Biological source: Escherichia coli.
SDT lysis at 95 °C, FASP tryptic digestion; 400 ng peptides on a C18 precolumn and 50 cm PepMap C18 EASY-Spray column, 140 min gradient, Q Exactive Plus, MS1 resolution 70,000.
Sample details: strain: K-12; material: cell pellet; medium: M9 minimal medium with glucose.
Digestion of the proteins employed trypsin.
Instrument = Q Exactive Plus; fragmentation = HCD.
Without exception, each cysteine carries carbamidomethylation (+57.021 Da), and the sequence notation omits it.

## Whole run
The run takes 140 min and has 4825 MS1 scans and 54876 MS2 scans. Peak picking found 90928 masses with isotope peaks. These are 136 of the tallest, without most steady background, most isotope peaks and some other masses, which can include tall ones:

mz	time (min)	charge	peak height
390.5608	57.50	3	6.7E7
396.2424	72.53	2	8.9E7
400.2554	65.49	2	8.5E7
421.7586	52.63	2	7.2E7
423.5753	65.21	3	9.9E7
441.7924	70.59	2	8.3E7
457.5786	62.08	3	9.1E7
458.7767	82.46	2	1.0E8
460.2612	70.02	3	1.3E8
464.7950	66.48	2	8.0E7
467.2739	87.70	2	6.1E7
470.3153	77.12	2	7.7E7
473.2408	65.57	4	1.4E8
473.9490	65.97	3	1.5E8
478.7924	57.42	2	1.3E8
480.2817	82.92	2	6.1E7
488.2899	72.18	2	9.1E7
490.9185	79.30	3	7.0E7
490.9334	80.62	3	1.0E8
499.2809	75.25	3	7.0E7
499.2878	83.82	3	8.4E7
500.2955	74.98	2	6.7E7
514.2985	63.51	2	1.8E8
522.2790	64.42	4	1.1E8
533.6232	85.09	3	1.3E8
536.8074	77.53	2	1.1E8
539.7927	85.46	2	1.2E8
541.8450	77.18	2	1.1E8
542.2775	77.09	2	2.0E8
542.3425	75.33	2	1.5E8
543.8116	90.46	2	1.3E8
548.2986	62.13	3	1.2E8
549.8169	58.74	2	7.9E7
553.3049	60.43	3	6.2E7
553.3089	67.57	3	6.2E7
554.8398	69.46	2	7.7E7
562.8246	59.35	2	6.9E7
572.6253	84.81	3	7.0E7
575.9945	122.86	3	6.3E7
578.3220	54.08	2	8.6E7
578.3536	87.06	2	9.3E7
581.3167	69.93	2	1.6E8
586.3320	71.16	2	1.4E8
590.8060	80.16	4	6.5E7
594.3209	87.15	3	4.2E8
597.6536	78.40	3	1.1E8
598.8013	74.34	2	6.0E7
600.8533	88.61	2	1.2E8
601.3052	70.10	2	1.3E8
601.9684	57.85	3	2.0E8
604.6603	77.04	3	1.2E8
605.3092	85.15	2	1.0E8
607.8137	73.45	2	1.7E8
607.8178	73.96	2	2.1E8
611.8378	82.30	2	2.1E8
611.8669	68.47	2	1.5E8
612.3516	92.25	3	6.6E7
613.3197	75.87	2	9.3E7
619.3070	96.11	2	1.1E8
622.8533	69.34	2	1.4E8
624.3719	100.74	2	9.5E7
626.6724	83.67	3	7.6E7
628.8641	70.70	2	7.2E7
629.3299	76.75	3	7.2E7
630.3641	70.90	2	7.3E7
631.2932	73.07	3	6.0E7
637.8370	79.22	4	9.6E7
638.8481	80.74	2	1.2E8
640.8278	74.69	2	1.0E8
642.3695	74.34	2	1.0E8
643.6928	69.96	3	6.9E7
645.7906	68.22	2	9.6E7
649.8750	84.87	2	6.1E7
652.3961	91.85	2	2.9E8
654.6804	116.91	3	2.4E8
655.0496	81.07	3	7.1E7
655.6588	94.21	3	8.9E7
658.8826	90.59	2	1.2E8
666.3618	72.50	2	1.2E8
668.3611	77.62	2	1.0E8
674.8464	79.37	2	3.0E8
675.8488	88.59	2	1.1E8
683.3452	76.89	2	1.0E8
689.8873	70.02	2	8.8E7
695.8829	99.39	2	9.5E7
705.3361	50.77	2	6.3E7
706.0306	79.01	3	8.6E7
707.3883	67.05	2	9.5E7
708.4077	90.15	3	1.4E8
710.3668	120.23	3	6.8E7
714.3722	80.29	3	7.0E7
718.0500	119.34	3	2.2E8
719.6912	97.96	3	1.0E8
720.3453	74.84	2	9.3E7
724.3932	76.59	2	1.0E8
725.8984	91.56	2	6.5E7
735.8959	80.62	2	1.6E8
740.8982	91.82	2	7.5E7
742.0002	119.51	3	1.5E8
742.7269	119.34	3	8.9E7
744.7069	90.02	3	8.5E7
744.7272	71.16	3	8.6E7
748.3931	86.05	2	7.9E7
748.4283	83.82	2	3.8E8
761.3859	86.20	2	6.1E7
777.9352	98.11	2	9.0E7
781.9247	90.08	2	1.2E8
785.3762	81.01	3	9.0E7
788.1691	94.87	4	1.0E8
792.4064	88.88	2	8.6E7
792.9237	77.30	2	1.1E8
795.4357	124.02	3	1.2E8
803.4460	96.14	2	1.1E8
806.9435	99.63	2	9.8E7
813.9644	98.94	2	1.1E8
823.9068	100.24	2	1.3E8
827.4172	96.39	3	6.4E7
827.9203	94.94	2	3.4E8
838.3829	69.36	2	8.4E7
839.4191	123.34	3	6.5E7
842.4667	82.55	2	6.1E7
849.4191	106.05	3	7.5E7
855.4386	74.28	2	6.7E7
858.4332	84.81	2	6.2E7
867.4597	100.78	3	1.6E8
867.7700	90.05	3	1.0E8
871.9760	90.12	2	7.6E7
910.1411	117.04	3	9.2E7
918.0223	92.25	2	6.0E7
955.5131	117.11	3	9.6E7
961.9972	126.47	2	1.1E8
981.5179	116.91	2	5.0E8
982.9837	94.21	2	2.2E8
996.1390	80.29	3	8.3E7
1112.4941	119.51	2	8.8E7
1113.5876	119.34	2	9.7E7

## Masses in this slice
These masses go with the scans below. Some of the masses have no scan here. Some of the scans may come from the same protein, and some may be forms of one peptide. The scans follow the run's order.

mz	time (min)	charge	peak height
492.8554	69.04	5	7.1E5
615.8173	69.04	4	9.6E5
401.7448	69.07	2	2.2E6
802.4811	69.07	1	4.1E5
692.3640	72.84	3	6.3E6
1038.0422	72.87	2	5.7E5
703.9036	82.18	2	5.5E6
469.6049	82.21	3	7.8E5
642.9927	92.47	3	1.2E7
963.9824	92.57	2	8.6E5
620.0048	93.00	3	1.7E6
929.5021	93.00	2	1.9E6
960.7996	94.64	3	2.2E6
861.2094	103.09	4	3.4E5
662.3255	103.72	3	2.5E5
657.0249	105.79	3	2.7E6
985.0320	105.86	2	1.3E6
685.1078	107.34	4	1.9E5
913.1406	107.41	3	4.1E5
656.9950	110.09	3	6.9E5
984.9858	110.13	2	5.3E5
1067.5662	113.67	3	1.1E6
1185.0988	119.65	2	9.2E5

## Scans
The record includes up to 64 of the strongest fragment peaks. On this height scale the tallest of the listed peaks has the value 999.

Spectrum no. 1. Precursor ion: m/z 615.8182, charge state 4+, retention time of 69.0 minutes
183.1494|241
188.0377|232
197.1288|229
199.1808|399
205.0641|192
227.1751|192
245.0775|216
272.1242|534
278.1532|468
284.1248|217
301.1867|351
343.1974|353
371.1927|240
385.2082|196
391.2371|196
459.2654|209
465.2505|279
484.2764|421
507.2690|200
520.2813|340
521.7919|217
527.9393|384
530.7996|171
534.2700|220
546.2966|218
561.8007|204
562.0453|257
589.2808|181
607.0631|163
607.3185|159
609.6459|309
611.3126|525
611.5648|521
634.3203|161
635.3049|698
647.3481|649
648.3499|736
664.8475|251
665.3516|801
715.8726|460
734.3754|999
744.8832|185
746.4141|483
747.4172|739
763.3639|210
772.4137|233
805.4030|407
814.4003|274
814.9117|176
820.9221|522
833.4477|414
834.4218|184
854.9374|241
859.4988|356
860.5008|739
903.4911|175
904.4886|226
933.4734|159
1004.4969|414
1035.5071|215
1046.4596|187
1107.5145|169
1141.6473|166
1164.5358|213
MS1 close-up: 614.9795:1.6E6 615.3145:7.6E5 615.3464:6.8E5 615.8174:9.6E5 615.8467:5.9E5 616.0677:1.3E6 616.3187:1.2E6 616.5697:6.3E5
Leading candidate: ESHQRPLVIVHGGGCVVDELMK
Match confidence: 90%
Could also be: none found
Labelled peaks: 278.1532 (y2); 391.2371 (y3); 520.2813 (y4); 635.3049 (y5); 734.3754 (y6); 833.4477 (y7); 1107.5145 (y10); 1164.5358 (y11); 561.8007 (y20++++); 530.7996 (b9++); 814.4003 (b15++); 1035.5071 (b19++); 465.2505 (b8-H2O++); 521.7919 (b9-H2O++); 1141.6473 (b10-H2O); 805.4030 (b15-H2O++); 854.9374 (b16-H2O++); 611.3126 (precursor-H2O++++); 611.5648 (precursor-NH3++++)

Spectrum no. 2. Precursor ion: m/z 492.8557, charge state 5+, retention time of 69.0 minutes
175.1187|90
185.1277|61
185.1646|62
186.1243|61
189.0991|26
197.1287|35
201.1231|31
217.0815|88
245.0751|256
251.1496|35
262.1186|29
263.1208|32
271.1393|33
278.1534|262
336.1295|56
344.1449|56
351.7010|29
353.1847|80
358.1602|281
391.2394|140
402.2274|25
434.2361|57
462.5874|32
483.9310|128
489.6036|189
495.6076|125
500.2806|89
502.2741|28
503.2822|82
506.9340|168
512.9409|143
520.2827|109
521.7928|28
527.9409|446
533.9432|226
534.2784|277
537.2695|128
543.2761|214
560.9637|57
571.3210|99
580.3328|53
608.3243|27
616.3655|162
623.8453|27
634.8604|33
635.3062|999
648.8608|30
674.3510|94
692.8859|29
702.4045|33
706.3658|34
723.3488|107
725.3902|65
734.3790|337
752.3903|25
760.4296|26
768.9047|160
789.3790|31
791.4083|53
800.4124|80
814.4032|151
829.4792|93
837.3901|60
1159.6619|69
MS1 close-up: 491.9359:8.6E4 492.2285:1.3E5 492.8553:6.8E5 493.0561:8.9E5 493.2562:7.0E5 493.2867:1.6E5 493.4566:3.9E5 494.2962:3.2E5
Same neutral mass as scan 1, at another charge and at about the same time. Recurring here: scan 1's b15++, y2, y3, y4, y5 and y6.
Leading candidate: ESHQRPLVIVHGGGCVVDELMK
Match confidence: 90%
Could also be: none found
Labelled peaks: 278.1534 (y2); 391.2394 (y3); 520.2827 (y4); 635.3062 (y5); 734.3790 (y6); 608.3243 (y17+++); 217.0815 (b2); 1159.6619 (b10); 580.3328 (b10++); 648.8608 (b11++); 814.4032 (b15++); 543.2761 (b15+++); 502.2741 (y4-H2O); 336.1295 (b3-H2O); 521.7928 (b9-H2O++); 571.3210 (b10-H2O++); 725.3902 (b14-H2O++); 344.1449 (int VDE); 358.1602 (int DEL)

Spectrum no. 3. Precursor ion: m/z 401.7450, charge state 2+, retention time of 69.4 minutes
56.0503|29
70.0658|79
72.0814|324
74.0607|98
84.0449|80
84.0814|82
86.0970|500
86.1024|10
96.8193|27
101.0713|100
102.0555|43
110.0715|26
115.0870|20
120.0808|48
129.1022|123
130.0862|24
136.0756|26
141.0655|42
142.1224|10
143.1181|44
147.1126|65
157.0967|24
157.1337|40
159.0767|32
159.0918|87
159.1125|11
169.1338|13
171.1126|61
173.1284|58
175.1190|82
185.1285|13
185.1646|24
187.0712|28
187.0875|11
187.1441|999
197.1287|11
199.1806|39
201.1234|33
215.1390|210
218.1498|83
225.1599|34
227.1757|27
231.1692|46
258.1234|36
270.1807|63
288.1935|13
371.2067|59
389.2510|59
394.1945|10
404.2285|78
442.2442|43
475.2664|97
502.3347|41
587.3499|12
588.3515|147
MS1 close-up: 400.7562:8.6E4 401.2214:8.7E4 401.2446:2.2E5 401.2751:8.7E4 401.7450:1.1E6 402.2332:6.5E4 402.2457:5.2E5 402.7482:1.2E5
Leading candidate: TLLAWAK
Match confidence: 99%
Could also be: none found
Labelled peaks: 147.1126 (y1); 218.1498 (y2); 404.2285 (y3); 475.2664 (y4); 588.3515 (y5); 215.1390 (b2); 129.1022 (y1-H2O); 130.0862 (y1-NH3); 201.1234 (y2-NH3); 197.1287 (b2-H2O); 74.0607 (a1); 187.1441 (a2); 157.1337 (int LA-CO); 185.1285 (int LA); 199.1806 (int LL-CO); 227.1757 (int LL); 258.1234 (int AW); 371.2067 (int LAW); 442.2442 (int LAWA); 84.0814 (imm(K-NH3)); 86.0970 (imm(L/I)); 159.0918 (imm(W))

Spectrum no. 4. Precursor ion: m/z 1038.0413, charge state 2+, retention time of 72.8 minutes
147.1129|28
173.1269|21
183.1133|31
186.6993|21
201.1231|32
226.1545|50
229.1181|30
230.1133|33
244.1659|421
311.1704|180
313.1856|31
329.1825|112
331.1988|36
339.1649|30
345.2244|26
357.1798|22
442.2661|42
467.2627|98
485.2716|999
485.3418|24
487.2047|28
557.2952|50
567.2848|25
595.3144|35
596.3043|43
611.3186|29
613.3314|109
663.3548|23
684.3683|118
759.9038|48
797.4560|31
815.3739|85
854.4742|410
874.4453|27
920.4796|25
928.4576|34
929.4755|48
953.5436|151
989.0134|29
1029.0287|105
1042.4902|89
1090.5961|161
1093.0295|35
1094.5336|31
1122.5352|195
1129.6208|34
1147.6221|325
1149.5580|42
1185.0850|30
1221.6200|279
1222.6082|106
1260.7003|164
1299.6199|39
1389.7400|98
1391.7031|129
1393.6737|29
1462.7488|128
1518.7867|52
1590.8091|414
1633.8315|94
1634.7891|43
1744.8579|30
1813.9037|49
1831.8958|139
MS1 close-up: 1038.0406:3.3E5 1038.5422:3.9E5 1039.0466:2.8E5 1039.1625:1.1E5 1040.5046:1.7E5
Leading candidate: VTQLDEELGHVGLAQPGSPK
Match confidence: 99%
Could also be: none found
Labelled peaks: 147.1129 (y1); 244.1659 (y2); 331.1988 (y3); 485.2716 (y5); 613.3314 (y6); 684.3683 (y7); 797.4560 (y8); 854.4742 (y9); 953.5436 (y10); 1090.5961 (y11); 1147.6221 (y12); 1260.7003 (y13); 1389.7400 (y14); 1518.7867 (y15); 759.9038 (y15++); 1633.8315 (y16); 201.1231 (b2); 329.1825 (b3); 442.2661 (b4); 557.2952 (b5); 815.3739 (b7); 928.4576 (b8); 1122.5352 (b10); 1221.6200 (b11); 611.3186 (b11++); 1391.7031 (b13); 1462.7488 (b14); 1590.8091 (b15); 1744.8579 (b17); 1831.8958 (b18); 226.1545 (y2-H2O); 313.1856 (y3-H2O); 467.2627 (y5-H2O); 595.3144 (y6-H2O); 596.3043 (y6-NH3); 1129.6208 (y12-H2O); 929.4755 (y18-NH3++); 183.1133 (b2-H2O); 311.1704 (b3-H2O); 1813.9037 (b18-H2O); 173.1269 (a2); 1029.0287 (precursor-H2O++); 229.1181 (int LD); 230.1133 (int TQ); 339.1649 (int PGSP); 357.1798 (int QLD); 487.2047 (int LDEE)

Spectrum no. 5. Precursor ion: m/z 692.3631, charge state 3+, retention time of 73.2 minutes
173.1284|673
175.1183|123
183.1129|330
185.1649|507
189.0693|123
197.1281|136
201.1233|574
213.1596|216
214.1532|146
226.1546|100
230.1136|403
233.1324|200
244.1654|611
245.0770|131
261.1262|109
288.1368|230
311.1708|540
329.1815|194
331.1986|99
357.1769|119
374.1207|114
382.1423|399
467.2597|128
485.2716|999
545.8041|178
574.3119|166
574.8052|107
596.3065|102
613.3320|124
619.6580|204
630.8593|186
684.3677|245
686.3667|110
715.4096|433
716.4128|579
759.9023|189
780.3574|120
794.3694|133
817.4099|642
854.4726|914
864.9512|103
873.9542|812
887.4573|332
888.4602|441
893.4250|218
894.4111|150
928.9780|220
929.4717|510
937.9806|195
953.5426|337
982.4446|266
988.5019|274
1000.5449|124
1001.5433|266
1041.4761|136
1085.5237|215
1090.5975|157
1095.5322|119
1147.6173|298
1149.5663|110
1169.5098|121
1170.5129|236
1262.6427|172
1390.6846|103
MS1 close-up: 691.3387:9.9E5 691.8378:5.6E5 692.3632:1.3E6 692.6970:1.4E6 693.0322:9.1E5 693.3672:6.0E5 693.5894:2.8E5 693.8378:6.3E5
Same neutral mass as scan 4, at another charge and at about the same time. Shared peaks include scan 4's y5, y6, y7, y9, y10, y11, y12 and y15++.
Leading candidate: VTQLDEELGHVGLAQPGSPK
Match confidence: 99%
Could also be: none found
Labelled peaks: 244.1654 (y2); 331.1986 (y3); 485.2716 (y5); 613.3320 (y6); 684.3677 (y7); 854.4726 (y9); 953.5426 (y10); 1090.5975 (y11); 545.8041 (y11++); 1147.6173 (y12); 574.3119 (y12++); 630.8593 (y13++); 759.9023 (y15++); 817.4099 (y16++); 873.9542 (y17++); 937.9806 (y18++); 988.5019 (y19++); 201.1233 (b2); 329.1815 (b3); 226.1546 (y2-H2O); 467.2597 (y5-H2O); 596.3065 (y6-NH3); 864.9512 (y17-H2O++); 928.9780 (y18-H2O++); 929.4717 (y18-NH3++); 183.1129 (b2-H2O); 311.1708 (b3-H2O); 173.1284 (a2); 686.3667 (precursor-H2O+++); 230.1136 (int TQ); 245.0770 (int DE); 357.1769 (int QLD); 374.1207 (int DEE)

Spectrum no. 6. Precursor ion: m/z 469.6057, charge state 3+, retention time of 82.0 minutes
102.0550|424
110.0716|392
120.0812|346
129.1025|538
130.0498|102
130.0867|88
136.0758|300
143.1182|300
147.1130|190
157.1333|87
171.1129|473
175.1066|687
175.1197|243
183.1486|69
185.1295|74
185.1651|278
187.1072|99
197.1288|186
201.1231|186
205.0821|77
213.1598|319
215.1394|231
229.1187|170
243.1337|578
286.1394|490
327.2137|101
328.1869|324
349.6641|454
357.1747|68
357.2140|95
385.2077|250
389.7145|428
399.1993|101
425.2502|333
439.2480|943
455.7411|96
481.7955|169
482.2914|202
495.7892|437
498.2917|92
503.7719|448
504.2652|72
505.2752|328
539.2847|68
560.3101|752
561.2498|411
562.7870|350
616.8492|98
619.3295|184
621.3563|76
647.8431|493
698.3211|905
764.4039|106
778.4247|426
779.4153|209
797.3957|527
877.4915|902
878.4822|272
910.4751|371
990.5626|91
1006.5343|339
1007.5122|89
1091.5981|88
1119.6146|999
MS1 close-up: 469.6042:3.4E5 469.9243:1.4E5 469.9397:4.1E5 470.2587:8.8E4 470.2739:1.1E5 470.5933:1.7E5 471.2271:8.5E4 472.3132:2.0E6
Leading candidate: IGRPPEQVLEIVG
Match confidence: 99%
Could also be: none found
Labelled peaks: 175.1066 (y2); 171.1129 (b2); 327.2137 (b3); 778.4247 (b7); 389.7145 (b7++); 877.4915 (b8); 439.2480 (b8++); 990.5626 (b9); 495.7892 (b9++); 1119.6146 (b10); 560.3101 (b10++); 616.8492 (b11++); 143.1182 (a2); 357.1747 (int EQV); 102.0550 (imm(E))

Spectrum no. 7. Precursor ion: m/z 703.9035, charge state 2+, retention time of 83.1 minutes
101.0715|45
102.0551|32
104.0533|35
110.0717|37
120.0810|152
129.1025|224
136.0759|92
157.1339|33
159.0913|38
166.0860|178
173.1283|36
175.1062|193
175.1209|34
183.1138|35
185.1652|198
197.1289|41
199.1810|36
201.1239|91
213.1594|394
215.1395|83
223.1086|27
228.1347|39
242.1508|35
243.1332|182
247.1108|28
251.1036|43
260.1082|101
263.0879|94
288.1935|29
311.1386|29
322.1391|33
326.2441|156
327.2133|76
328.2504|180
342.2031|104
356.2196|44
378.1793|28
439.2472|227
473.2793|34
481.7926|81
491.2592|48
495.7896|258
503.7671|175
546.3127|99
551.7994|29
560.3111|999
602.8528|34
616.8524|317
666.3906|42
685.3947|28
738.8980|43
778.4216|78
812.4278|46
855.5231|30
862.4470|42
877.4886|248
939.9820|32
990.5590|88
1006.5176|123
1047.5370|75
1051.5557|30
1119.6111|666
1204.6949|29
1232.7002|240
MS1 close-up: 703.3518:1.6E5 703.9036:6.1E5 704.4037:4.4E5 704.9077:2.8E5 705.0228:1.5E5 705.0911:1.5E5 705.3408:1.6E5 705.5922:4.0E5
Same neutral mass as scan 6, at another charge. The peaks in common include scan 6's b7, b8, b8++, b9++, b10, b10++, b11++ and y2.
Leading candidate: IGRPPEQVLEIVG
Match confidence: 99%
Could also be: none found
Labelled peaks: 175.1062 (y2); 288.1935 (y3); 327.2133 (b3); 778.4216 (b7); 877.4886 (b8); 439.2472 (b8++); 495.7896 (b9++); 1119.6111 (b10); 560.3111 (b10++); 1232.7002 (b11); 616.8524 (b11++); 666.3906 (b12++); 551.7994 (b10-NH3++); 185.1652 (int VL-CO); 213.1594 (int VL); 215.1395 (int LE-CO); 228.1347 (int QV); 243.1332 (int LE); 342.2031 (int VLE); 356.2196 (int LEI); 101.0715 (imm(Q)); 102.0551 (imm(E))

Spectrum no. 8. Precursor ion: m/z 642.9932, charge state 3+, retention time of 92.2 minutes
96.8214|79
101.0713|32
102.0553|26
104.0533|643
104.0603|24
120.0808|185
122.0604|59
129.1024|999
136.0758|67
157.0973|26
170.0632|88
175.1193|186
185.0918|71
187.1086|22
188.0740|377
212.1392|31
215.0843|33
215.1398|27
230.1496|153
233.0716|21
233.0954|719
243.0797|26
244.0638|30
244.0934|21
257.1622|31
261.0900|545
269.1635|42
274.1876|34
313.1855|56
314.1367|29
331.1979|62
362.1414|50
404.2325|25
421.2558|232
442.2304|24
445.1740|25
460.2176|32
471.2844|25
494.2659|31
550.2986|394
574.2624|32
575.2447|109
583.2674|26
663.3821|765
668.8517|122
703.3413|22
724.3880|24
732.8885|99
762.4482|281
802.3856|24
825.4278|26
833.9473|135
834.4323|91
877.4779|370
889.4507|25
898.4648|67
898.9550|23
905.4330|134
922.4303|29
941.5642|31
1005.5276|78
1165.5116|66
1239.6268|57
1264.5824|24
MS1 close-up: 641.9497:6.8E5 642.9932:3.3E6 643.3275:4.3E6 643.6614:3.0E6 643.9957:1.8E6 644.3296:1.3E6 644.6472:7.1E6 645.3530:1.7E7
Leading candidate: METTKPSFQDVLEFVR
Match confidence: 99%
Could also be: none found
Labelled peaks: 175.1193 (y1); 274.1876 (y2); 421.2558 (y3); 550.2986 (y4); 663.3821 (y5); 762.4482 (y6); 877.4779 (y7); 1005.5276 (y8); 1239.6268 (y10); 668.8517 (y11++); 732.8885 (y12++); 833.9473 (y14++); 898.4648 (y15++); 261.0900 (b2); 362.1414 (b3); 922.4303 (b8); 1165.5116 (b10); 583.2674 (b10++); 1264.5824 (b11); 257.1622 (y2-NH3); 404.2325 (y3-NH3); 494.2659 (y8-H2O++); 724.3880 (y12-NH3++); 825.4278 (y14-NH3++); 889.4507 (y15-H2O++); 243.0797 (b2-H2O); 445.1740 (b4-H2O); 574.2624 (b5-NH3); 233.0954 (a2); 157.0973 (int PS-CO); 185.0918 (int PS); 212.1392 (int TK-H2O); 230.1496 (int TK); 244.0934 (int QD); 313.1855 (int KPS); 331.1979 (int TTK); 460.2176 (int PSFQ); 575.2447 (int PSFQD); 101.0713 (imm(Q)); 102.0553 (imm(E)); 104.0533 (imm(M)); 120.0808 (imm(F))

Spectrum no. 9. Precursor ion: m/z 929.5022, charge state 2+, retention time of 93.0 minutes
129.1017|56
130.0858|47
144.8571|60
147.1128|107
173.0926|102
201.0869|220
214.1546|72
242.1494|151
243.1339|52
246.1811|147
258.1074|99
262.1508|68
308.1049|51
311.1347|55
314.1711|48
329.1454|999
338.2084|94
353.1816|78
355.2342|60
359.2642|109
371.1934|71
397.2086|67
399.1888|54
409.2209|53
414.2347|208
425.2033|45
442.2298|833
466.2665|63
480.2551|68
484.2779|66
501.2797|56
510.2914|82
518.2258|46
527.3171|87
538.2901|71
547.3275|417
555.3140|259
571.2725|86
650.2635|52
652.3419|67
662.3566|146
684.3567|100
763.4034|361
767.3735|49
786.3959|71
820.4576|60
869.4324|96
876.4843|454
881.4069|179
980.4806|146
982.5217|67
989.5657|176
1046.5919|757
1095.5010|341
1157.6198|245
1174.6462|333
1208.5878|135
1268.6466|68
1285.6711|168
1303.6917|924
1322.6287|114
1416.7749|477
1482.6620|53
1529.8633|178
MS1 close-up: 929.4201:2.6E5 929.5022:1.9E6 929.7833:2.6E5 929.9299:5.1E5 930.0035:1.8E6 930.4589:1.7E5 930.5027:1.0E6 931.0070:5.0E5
Leading candidate: AEQLIEQGIITDGMIVK
Match confidence: 99%
Could also be: none found
Labelled peaks: 147.1128 (y1); 246.1811 (y2); 359.2642 (y3); 547.3275 (y5); 662.3566 (y6); 763.4034 (y7); 876.4843 (y8); 989.5657 (y9); 1046.5919 (y10); 1174.6462 (y11); 1303.6917 (y12); 1416.7749 (y13); 1529.8633 (y14); 201.0869 (b2); 329.1454 (b3); 442.2298 (b4); 555.3140 (b5); 684.3567 (b6); 869.4324 (b8); 982.5217 (b9); 129.1017 (y1-H2O); 130.0858 (y1-NH3); 1157.6198 (y11-NH3); 1285.6711 (y12-H2O); 820.4576 (y15-H2O++); 311.1347 (b3-H2O); 425.2033 (b4-NH3); 538.2901 (b5-NH3); 173.0926 (a2); 414.2347 (a4); 527.3171 (a5); 214.1546 (int QL-CO); 242.1494 (int QL); 243.1339 (int IE); 258.1074 (int EQ); 353.1816 (int EQL-H2O); 355.2342 (int QLI); 371.1934 (int EQL); 484.2779 (int EQLI)
Looks chimeric with: LDFCNLDVNDTAAFSR/2 at m/z 929.43, with 262.1508 (y2); 409.2209 (y3); 480.2551 (y4); 650.2635 (b5); 652.3419 (y6); 767.3735 (y7); 881.4069 (y8); 980.4806 (y9); 1095.5010 (y10); 1208.5878 (y11); 1322.6287 (y12); 1482.6620 (y13)

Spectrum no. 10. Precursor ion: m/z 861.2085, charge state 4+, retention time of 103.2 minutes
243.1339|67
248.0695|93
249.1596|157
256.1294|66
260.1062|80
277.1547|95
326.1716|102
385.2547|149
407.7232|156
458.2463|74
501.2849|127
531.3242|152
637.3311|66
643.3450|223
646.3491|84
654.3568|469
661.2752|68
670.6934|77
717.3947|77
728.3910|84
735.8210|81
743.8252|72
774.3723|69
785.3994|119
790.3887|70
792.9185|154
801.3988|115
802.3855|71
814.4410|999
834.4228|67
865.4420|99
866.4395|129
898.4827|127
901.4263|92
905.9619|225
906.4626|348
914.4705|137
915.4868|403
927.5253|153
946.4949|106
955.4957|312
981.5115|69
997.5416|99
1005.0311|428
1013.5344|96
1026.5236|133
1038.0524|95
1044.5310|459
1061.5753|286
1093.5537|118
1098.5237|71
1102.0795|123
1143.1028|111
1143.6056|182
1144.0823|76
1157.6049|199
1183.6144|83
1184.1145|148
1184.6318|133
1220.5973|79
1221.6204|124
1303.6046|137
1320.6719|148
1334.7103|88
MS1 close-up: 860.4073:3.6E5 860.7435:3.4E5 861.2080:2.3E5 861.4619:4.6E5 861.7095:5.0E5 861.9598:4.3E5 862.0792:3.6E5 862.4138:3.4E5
Leading candidate: SRETLNLLKEN(deam)GVEPEVVLYLETPADAATLR
Match confidence: 85%
Could also be: none found
Labelled peaks: 531.3242 (y5); 646.3491 (y6); 717.3947 (y7); 915.4868 (y9); 458.2463 (y9++); 1044.5310 (y10); 1157.6049 (y11); 1320.6719 (y12); 814.4410 (b7); 407.7232 (b7++); 927.5253 (b8); 728.3910 (b13++); 792.9185 (b14++); 905.9619 (b16++); 955.4957 (b17++); 637.3311 (b17+++); 1005.0311 (b18++); 1061.5753 (b19++); 1143.1028 (b20++); 1026.5236 (y10-H2O); 946.4949 (b17-H2O++); 243.1339 (int LE); 249.1596 (int LY-CO); 277.1547 (int LY); 326.1716 (int VEP); 906.4626 (b16++ isotope); 1143.6056 (b20++ isotope)

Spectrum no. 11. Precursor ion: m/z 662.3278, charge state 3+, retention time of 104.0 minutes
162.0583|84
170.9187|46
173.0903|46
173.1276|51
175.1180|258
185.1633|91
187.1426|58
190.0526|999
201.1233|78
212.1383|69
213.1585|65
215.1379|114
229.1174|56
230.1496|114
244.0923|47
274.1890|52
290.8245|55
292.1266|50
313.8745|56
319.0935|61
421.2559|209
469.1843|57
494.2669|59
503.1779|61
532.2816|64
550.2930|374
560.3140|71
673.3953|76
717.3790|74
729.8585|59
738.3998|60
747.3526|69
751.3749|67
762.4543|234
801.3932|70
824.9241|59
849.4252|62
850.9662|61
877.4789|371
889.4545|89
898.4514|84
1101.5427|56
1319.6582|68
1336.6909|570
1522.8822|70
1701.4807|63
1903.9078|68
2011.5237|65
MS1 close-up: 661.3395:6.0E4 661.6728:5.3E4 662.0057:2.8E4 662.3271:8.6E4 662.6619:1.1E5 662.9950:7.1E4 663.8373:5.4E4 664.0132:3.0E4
Against scan 8, the neutral mass is about 58.00 Da heavier. Shared peaks include scan 8's y1, y2, y3, y4, y6, y7 and y15++. Shifted by that mass: scan 8's b2 to 319.0935.
Leading candidate: (ac)-M(ox)ETTKPSFQDVLEFVR
Match confidence: 99%
Could also be: none found
Labelled peaks: 175.1180 (y1); 274.1890 (y2); 421.2559 (y3); 550.2930 (y4); 762.4543 (y6); 877.4789 (y7); 1336.6909 (y11); 898.4514 (y15++); 190.0526 (b1); 319.0935 (b2); 532.2816 (y4-H2O); 494.2669 (y8-H2O++); 1319.6582 (y11-NH3); 824.9241 (y14-H2O++); 889.4545 (y15-H2O++); 503.1779 (b4-H2O); 162.0583 (a1); 185.1633 (int VL-CO); 212.1383 (int TK-H2O); 213.1585 (int VL); 230.1496 (int TK); 244.0923 (int QD)

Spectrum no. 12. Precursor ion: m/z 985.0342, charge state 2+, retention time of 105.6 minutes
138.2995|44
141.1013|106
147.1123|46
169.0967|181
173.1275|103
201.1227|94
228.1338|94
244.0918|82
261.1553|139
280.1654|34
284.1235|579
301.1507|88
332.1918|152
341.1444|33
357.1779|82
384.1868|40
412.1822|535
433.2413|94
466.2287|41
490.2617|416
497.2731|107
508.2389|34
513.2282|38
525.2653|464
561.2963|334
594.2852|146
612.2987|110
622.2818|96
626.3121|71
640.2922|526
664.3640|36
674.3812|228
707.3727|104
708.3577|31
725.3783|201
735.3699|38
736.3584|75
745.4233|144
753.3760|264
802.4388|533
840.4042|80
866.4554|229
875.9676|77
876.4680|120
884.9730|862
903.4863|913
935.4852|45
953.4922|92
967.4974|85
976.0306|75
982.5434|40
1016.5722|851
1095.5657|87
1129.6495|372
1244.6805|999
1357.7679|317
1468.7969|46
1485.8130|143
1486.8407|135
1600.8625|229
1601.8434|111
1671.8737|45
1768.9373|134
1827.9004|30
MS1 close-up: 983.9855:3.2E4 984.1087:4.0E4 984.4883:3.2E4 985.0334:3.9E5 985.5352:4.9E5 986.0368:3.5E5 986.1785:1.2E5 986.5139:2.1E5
Leading candidate: VTPADQIDIITGALAGTANK
Match confidence: 99%
Could also be: none found
Labelled peaks: 147.1123 (y1); 261.1553 (y2); 332.1918 (y3); 433.2413 (y4); 490.2617 (y5); 561.2963 (y6); 674.3812 (y7); 745.4233 (y8); 802.4388 (y9); 903.4863 (y10); 1016.5722 (y11); 1129.6495 (y12); 1244.6805 (y13); 1357.7679 (y14); 1485.8130 (y15); 1600.8625 (y16); 1671.8737 (y17); 1768.9373 (y18); 884.9730 (y18++); 935.4852 (y19++); 201.1227 (b2); 612.2987 (b6); 725.3783 (b7); 840.4042 (b8); 953.4922 (b9); 1468.7969 (y15-NH3); 875.9676 (y18-H2O++); 876.4680 (y18-NH3++); 280.1654 (b3-H2O); 466.2287 (b5-H2O); 594.2852 (b6-H2O); 707.3727 (b7-H2O); 708.3577 (b7-NH3); 173.1275 (a2); 976.0306 (precursor-H2O++); 141.1013 (int PA-CO); 169.0967 (int PA); 244.0918 (int DQ); 284.1235 (int PAD); 301.1507 (int AGTA); 357.1779 (int DQI); 412.1822 (int PADQ); 525.2653 (int PADQI); 640.2922 (int PADQID)

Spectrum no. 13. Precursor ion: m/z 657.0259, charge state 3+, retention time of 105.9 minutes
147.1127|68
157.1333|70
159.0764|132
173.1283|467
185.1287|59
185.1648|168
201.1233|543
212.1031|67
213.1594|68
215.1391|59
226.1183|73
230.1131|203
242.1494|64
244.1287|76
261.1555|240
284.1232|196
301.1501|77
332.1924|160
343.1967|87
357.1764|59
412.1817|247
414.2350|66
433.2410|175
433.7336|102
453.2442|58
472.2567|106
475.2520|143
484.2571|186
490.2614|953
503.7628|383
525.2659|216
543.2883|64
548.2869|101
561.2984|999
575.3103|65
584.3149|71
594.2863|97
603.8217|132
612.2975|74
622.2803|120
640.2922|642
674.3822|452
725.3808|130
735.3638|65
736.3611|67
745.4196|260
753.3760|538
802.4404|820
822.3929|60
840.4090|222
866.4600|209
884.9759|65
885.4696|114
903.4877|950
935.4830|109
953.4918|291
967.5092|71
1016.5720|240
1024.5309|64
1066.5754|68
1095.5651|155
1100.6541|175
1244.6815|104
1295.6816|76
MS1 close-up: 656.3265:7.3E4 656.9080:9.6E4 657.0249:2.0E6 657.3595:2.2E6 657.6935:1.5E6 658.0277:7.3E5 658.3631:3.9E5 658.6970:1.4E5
Same neutral mass as scan 12, in a different charge state and at about the same time. The peaks in common include that scan's y6, y7, y8, y9, y10, y11, y13 and y18++.
Leading candidate: VTPADQIDIITGALAGTANK
Match confidence: 99%
Could also be: none found
Labelled peaks: 147.1127 (y1); 261.1555 (y2); 332.1924 (y3); 433.2410 (y4); 490.2614 (y5); 561.2984 (y6); 674.3822 (y7); 745.4196 (y8); 802.4404 (y9); 903.4877 (y10); 1016.5720 (y11); 1244.6815 (y13); 884.9759 (y18++); 201.1233 (b2); 612.2975 (b6); 725.3808 (b7); 840.4090 (b8); 953.4918 (b9); 1066.5754 (b10); 1295.6816 (b13); 244.1287 (y2-NH3); 543.2883 (y6-H2O); 885.4696 (y10-H2O); 594.2863 (b6-H2O); 822.3929 (b8-H2O); 173.1283 (a2); 157.1333 (int AL-CO); 159.0764 (int TG); 185.1287 (int AL); 212.1031 (int TGA-H2O); 215.1391 (int IT); 230.1131 (int TGA); 242.1494 (int QI); 284.1232 (int PAD); 301.1501 (int AGTA); 343.1967 (int ITGA); 357.1764 (int DQI); 412.1817 (int PADQ); 525.2659 (int PADQI); 640.2922 (int PADQID)

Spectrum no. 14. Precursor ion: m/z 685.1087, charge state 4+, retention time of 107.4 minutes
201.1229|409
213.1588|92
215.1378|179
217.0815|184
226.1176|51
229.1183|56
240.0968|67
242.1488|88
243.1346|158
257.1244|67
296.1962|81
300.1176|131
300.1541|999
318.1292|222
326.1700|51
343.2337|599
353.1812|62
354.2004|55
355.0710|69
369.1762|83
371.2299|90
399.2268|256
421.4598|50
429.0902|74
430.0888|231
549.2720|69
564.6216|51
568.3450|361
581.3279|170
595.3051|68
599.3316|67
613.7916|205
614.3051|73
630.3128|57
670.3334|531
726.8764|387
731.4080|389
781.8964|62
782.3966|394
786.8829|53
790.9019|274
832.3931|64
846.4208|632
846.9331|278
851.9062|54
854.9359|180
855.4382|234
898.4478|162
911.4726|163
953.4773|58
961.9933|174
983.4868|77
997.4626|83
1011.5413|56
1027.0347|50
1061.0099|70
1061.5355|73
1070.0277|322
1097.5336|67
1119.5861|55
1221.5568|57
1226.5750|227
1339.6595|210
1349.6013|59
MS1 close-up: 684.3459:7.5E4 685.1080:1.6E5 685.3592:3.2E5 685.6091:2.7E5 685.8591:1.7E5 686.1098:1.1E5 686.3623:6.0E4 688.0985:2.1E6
Leading candidate: GELVTVSETLQQILENHDYPQPVK
Match confidence: 99%
Could also be: none found
Labelled peaks: 343.2337 (y3); 568.3450 (y5); 731.4080 (y6); 846.4208 (y7); 983.4868 (y8); 1097.5336 (y9); 549.2720 (y9++); 1226.5750 (y10); 613.7916 (y10++); 1339.6595 (y11); 670.3334 (y11++); 726.8764 (y12++); 790.9019 (y13++); 854.9359 (y14++); 911.4726 (y15++); 961.9933 (y16++); 1070.0277 (y18++); 1119.5861 (y19++); 300.1541 (b3); 399.2268 (b4); 599.3316 (b6); 781.8964 (y13-H2O++); 782.3966 (y13-NH3++); 953.4773 (y16-NH3++); 1061.5355 (y18-NH3++); 581.3279 (b6-H2O); 898.4478 (b9-H2O); 1011.5413 (b10-H2O); 371.2299 (a4); 201.1229 (int VT); 213.1588 (int LV); 215.1378 (int TL); 217.0815 (int SE); 226.1176 (int PQ); 242.1488 (int LQ); 243.1346 (int EL); 257.1244 (int QQ); 300.1176 (int SET-H2O); 318.1292 (int SET); 855.4382 (y14++ isotope)

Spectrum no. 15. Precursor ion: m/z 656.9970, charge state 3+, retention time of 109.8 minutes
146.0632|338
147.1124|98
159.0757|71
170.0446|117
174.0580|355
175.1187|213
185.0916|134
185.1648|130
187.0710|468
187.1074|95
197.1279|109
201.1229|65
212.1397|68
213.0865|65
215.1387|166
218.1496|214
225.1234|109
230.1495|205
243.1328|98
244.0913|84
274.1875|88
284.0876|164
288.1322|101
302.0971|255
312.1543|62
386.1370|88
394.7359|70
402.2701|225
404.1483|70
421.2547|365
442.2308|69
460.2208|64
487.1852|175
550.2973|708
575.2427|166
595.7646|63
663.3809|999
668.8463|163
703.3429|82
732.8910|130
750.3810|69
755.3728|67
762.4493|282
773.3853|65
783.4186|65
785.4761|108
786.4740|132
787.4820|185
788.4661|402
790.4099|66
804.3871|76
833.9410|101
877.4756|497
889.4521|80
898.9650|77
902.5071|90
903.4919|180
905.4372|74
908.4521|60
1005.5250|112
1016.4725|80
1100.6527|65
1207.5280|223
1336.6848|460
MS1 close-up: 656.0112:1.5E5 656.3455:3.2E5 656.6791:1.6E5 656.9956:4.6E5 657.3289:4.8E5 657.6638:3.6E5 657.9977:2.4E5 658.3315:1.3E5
Compared with scan 11, this peptide measures about 15.99 Da lighter. The peaks in common include that scan's y1, y2, y3, y4, y6, y7 and y11. Shifted by that mass: that scan's b1 to 174.0580.
Leading candidate: (ac)-METTKPSFQDVLEFVR
Match confidence: 99%
Could also be: none found
Labelled peaks: 175.1187 (y1); 274.1875 (y2); 421.2547 (y3); 550.2973 (y4); 663.3809 (y5); 762.4493 (y6); 877.4756 (y7); 1005.5250 (y8); 1336.6848 (y11); 668.8463 (y11++); 732.8910 (y12++); 783.4186 (y13++); 833.9410 (y14++); 174.0580 (b1); 404.1483 (b3); 1207.5280 (b10); 889.4521 (y15-H2O++); 386.1370 (b3-H2O); 487.1852 (b4-H2O); 146.0632 (a1); 185.0916 (int PS); 212.1397 (int TK-H2O); 215.1387 (int LE-CO); 225.1234 (int LE-H2O); 230.1495 (int TK); 243.1328 (int LE); 244.0913 (int QD); 460.2208 (int PSFQ); 575.2427 (int PSFQD)

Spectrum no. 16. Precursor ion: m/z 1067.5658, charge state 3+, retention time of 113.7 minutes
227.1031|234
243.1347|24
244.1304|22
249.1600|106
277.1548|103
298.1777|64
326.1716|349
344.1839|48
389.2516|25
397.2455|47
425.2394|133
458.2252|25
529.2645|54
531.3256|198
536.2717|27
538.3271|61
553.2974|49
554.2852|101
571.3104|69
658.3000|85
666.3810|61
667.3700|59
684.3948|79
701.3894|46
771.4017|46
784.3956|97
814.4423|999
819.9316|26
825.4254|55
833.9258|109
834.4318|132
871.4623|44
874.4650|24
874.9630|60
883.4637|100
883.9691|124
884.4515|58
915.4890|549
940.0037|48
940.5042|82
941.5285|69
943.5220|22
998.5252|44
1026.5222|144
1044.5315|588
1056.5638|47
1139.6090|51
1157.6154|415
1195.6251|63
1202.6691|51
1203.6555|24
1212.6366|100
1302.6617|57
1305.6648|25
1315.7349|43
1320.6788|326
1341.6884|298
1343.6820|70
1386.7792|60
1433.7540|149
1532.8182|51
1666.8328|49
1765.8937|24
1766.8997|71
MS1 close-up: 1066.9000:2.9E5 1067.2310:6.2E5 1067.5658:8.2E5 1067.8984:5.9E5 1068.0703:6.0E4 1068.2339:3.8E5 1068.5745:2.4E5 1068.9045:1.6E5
Leading candidate: ETLNLLKEN(deam)GVEPEVVLYLETPADAATLR picked at isotope +2
Match confidence: 90%
Could also be: none found
Labelled peaks: 389.2516 (y3); 531.3256 (y5); 814.4423 (y8); 915.4890 (y9); 1044.5315 (y10); 1157.6154 (y11); 1320.6788 (y12); 1433.7540 (y13); 1532.8182 (y14); 344.1839 (b3); 458.2252 (b4); 571.3104 (b5); 684.3948 (b6); 941.5285 (b8); 1056.5638 (b9); 1212.6366 (b11); 1341.6884 (b12); 784.3956 (b14++); 1666.8328 (b15); 833.9258 (b15++); 1765.8937 (b16); 883.4637 (b16++); 940.0037 (b17++); 1026.5222 (y10-H2O); 1139.6090 (y11-H2O); 1302.6617 (y12-H2O); 326.1716 (b3-H2O); 553.2974 (b5-H2O); 554.2852 (b5-NH3); 666.3810 (b6-H2O); 667.3700 (b6-NH3); 1195.6251 (b11-NH3); 825.4254 (b15-NH3++); 874.4650 (b16-H2O++); 874.9630 (b16-NH3++); 227.1031 (int EP); 243.1347 (int LE); 244.1304 (int AAT); 249.1600 (int LY-CO); 277.1548 (int LY); 425.2394 (int PEVV); 538.3271 (int PEVVL); 701.3894 (int PEVVLY); 834.4318 (b15++ isotope); 883.9691 (b16++ isotope); 940.5042 (b17++ isotope); 1766.8997 (b16 isotope)

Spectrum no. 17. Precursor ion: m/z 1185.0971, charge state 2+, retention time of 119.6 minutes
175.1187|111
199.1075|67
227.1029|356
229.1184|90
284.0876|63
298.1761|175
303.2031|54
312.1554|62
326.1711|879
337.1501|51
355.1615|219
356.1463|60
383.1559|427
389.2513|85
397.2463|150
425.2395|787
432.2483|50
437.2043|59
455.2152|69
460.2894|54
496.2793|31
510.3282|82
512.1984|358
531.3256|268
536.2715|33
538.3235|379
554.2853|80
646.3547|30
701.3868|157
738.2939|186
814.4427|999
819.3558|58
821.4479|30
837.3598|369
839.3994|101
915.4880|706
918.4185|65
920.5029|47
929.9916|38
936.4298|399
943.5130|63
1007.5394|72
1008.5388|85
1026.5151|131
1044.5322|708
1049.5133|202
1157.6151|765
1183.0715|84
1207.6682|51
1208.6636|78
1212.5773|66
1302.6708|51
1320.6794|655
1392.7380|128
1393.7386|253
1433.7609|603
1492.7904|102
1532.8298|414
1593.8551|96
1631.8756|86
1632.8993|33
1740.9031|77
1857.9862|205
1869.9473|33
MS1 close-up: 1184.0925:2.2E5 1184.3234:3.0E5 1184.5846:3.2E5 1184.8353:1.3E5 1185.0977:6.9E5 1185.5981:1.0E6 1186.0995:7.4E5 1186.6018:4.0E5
Against scan 10, the neutral mass is about 1072.63 Da lighter. The peaks in common include that scan's y5, y6, y9, y10, y11 and y12.
Leading candidate: EN(-nh3)GVEPEVVLYLETPADAATLR
Match confidence: 70%
Could also be: none found
Labelled peaks: 175.1187 (y1); 389.2513 (y3); 460.2894 (y4); 531.3256 (y5); 646.3547 (y6); 814.4427 (y8); 915.4880 (y9); 1044.5322 (y10); 1157.6151 (y11); 1320.6794 (y12); 1433.7609 (y13); 1532.8298 (y14); 1857.9862 (y17); 284.0876 (b3); 383.1559 (b4); 512.1984 (b5); 738.2939 (b7); 837.3598 (b8); 936.4298 (b9); 1049.5133 (b10); 1212.5773 (b11); 1026.5151 (y10-H2O); 1302.6708 (y12-H2O); 920.5029 (y17-H2O++); 819.3558 (b8-H2O); 918.4185 (b9-H2O); 355.1615 (a4); 199.1075 (int TP); 227.1029 (int EP); 229.1184 (int VE); 326.1711 (int VEP); 356.1463 (int EPE); 425.2395 (int PEVV); 455.2152 (int VEPE); 538.3235 (int PEVVL); 701.3868 (int PEVVLY)

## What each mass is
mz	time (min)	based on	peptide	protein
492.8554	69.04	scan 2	ESHQRPLVIVHGGGCVVDELMK	argB
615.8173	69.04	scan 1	ESHQRPLVIVHGGGCVVDELMK	argB
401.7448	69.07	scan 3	TLLAWAK	argB
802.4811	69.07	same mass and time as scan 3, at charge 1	TLLAWAK	argB
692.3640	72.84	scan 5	VTQLDEELGHVGLAQPGSPK	argB
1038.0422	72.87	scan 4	VTQLDEELGHVGLAQPGSPK	argB
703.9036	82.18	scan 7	IGRPPEQVLEIVG	yfgD
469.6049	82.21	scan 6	IGRPPEQVLEIVG	yfgD
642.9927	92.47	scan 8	METTKPSFQDVLEFVR	tmaR
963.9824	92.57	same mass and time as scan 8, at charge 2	METTKPSFQDVLEFVR	tmaR
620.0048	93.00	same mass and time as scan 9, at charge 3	AEQLIEQGIITDGMIVK	argB
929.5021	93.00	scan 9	AEQLIEQGIITDGMIVK	argB
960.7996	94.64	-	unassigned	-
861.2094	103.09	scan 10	SRETLNLLKEN(deam)GVEPEVVLYLETPADAATLR	yfgD
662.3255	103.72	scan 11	(ac)-M(ox)ETTKPSFQDVLEFVR	tmaR
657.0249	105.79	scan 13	VTPADQIDIITGALAGTANK	argB
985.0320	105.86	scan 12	VTPADQIDIITGALAGTANK	argB
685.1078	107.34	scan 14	GELVTVSETLQQILENHDYPQPVK	hslO
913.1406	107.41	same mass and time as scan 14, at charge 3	GELVTVSETLQQILENHDYPQPVK	hslO
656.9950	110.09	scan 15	(ac)-METTKPSFQDVLEFVR	tmaR
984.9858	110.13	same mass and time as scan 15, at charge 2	(ac)-METTKPSFQDVLEFVR	tmaR
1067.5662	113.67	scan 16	ETLNLLKEN(deam)GVEPEVVLYLETPADAATLR picked at isotope +2	yfgD
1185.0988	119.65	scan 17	EN(-nh3)GVEPEVVLYLETPADAATLR (uncertain)	yfgD, if the peptide is right

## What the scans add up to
- Scans 1, 2, 3, 4, 5, 9, 12 and 13: 5 peptides of Acetylglutamate kinase (argB, P0A6C9). These scans cover residues 32-53, 67-93, 112-131 and 201-217 of its 258 residues.
- Scans 6, 7, 10 and 16: 3 peptides of Uncharacterized protein YfgD (yfgD, P76569). These scans cover residues 16-46 and 107-119 of its 119 residues. Scan 17 may belong here too.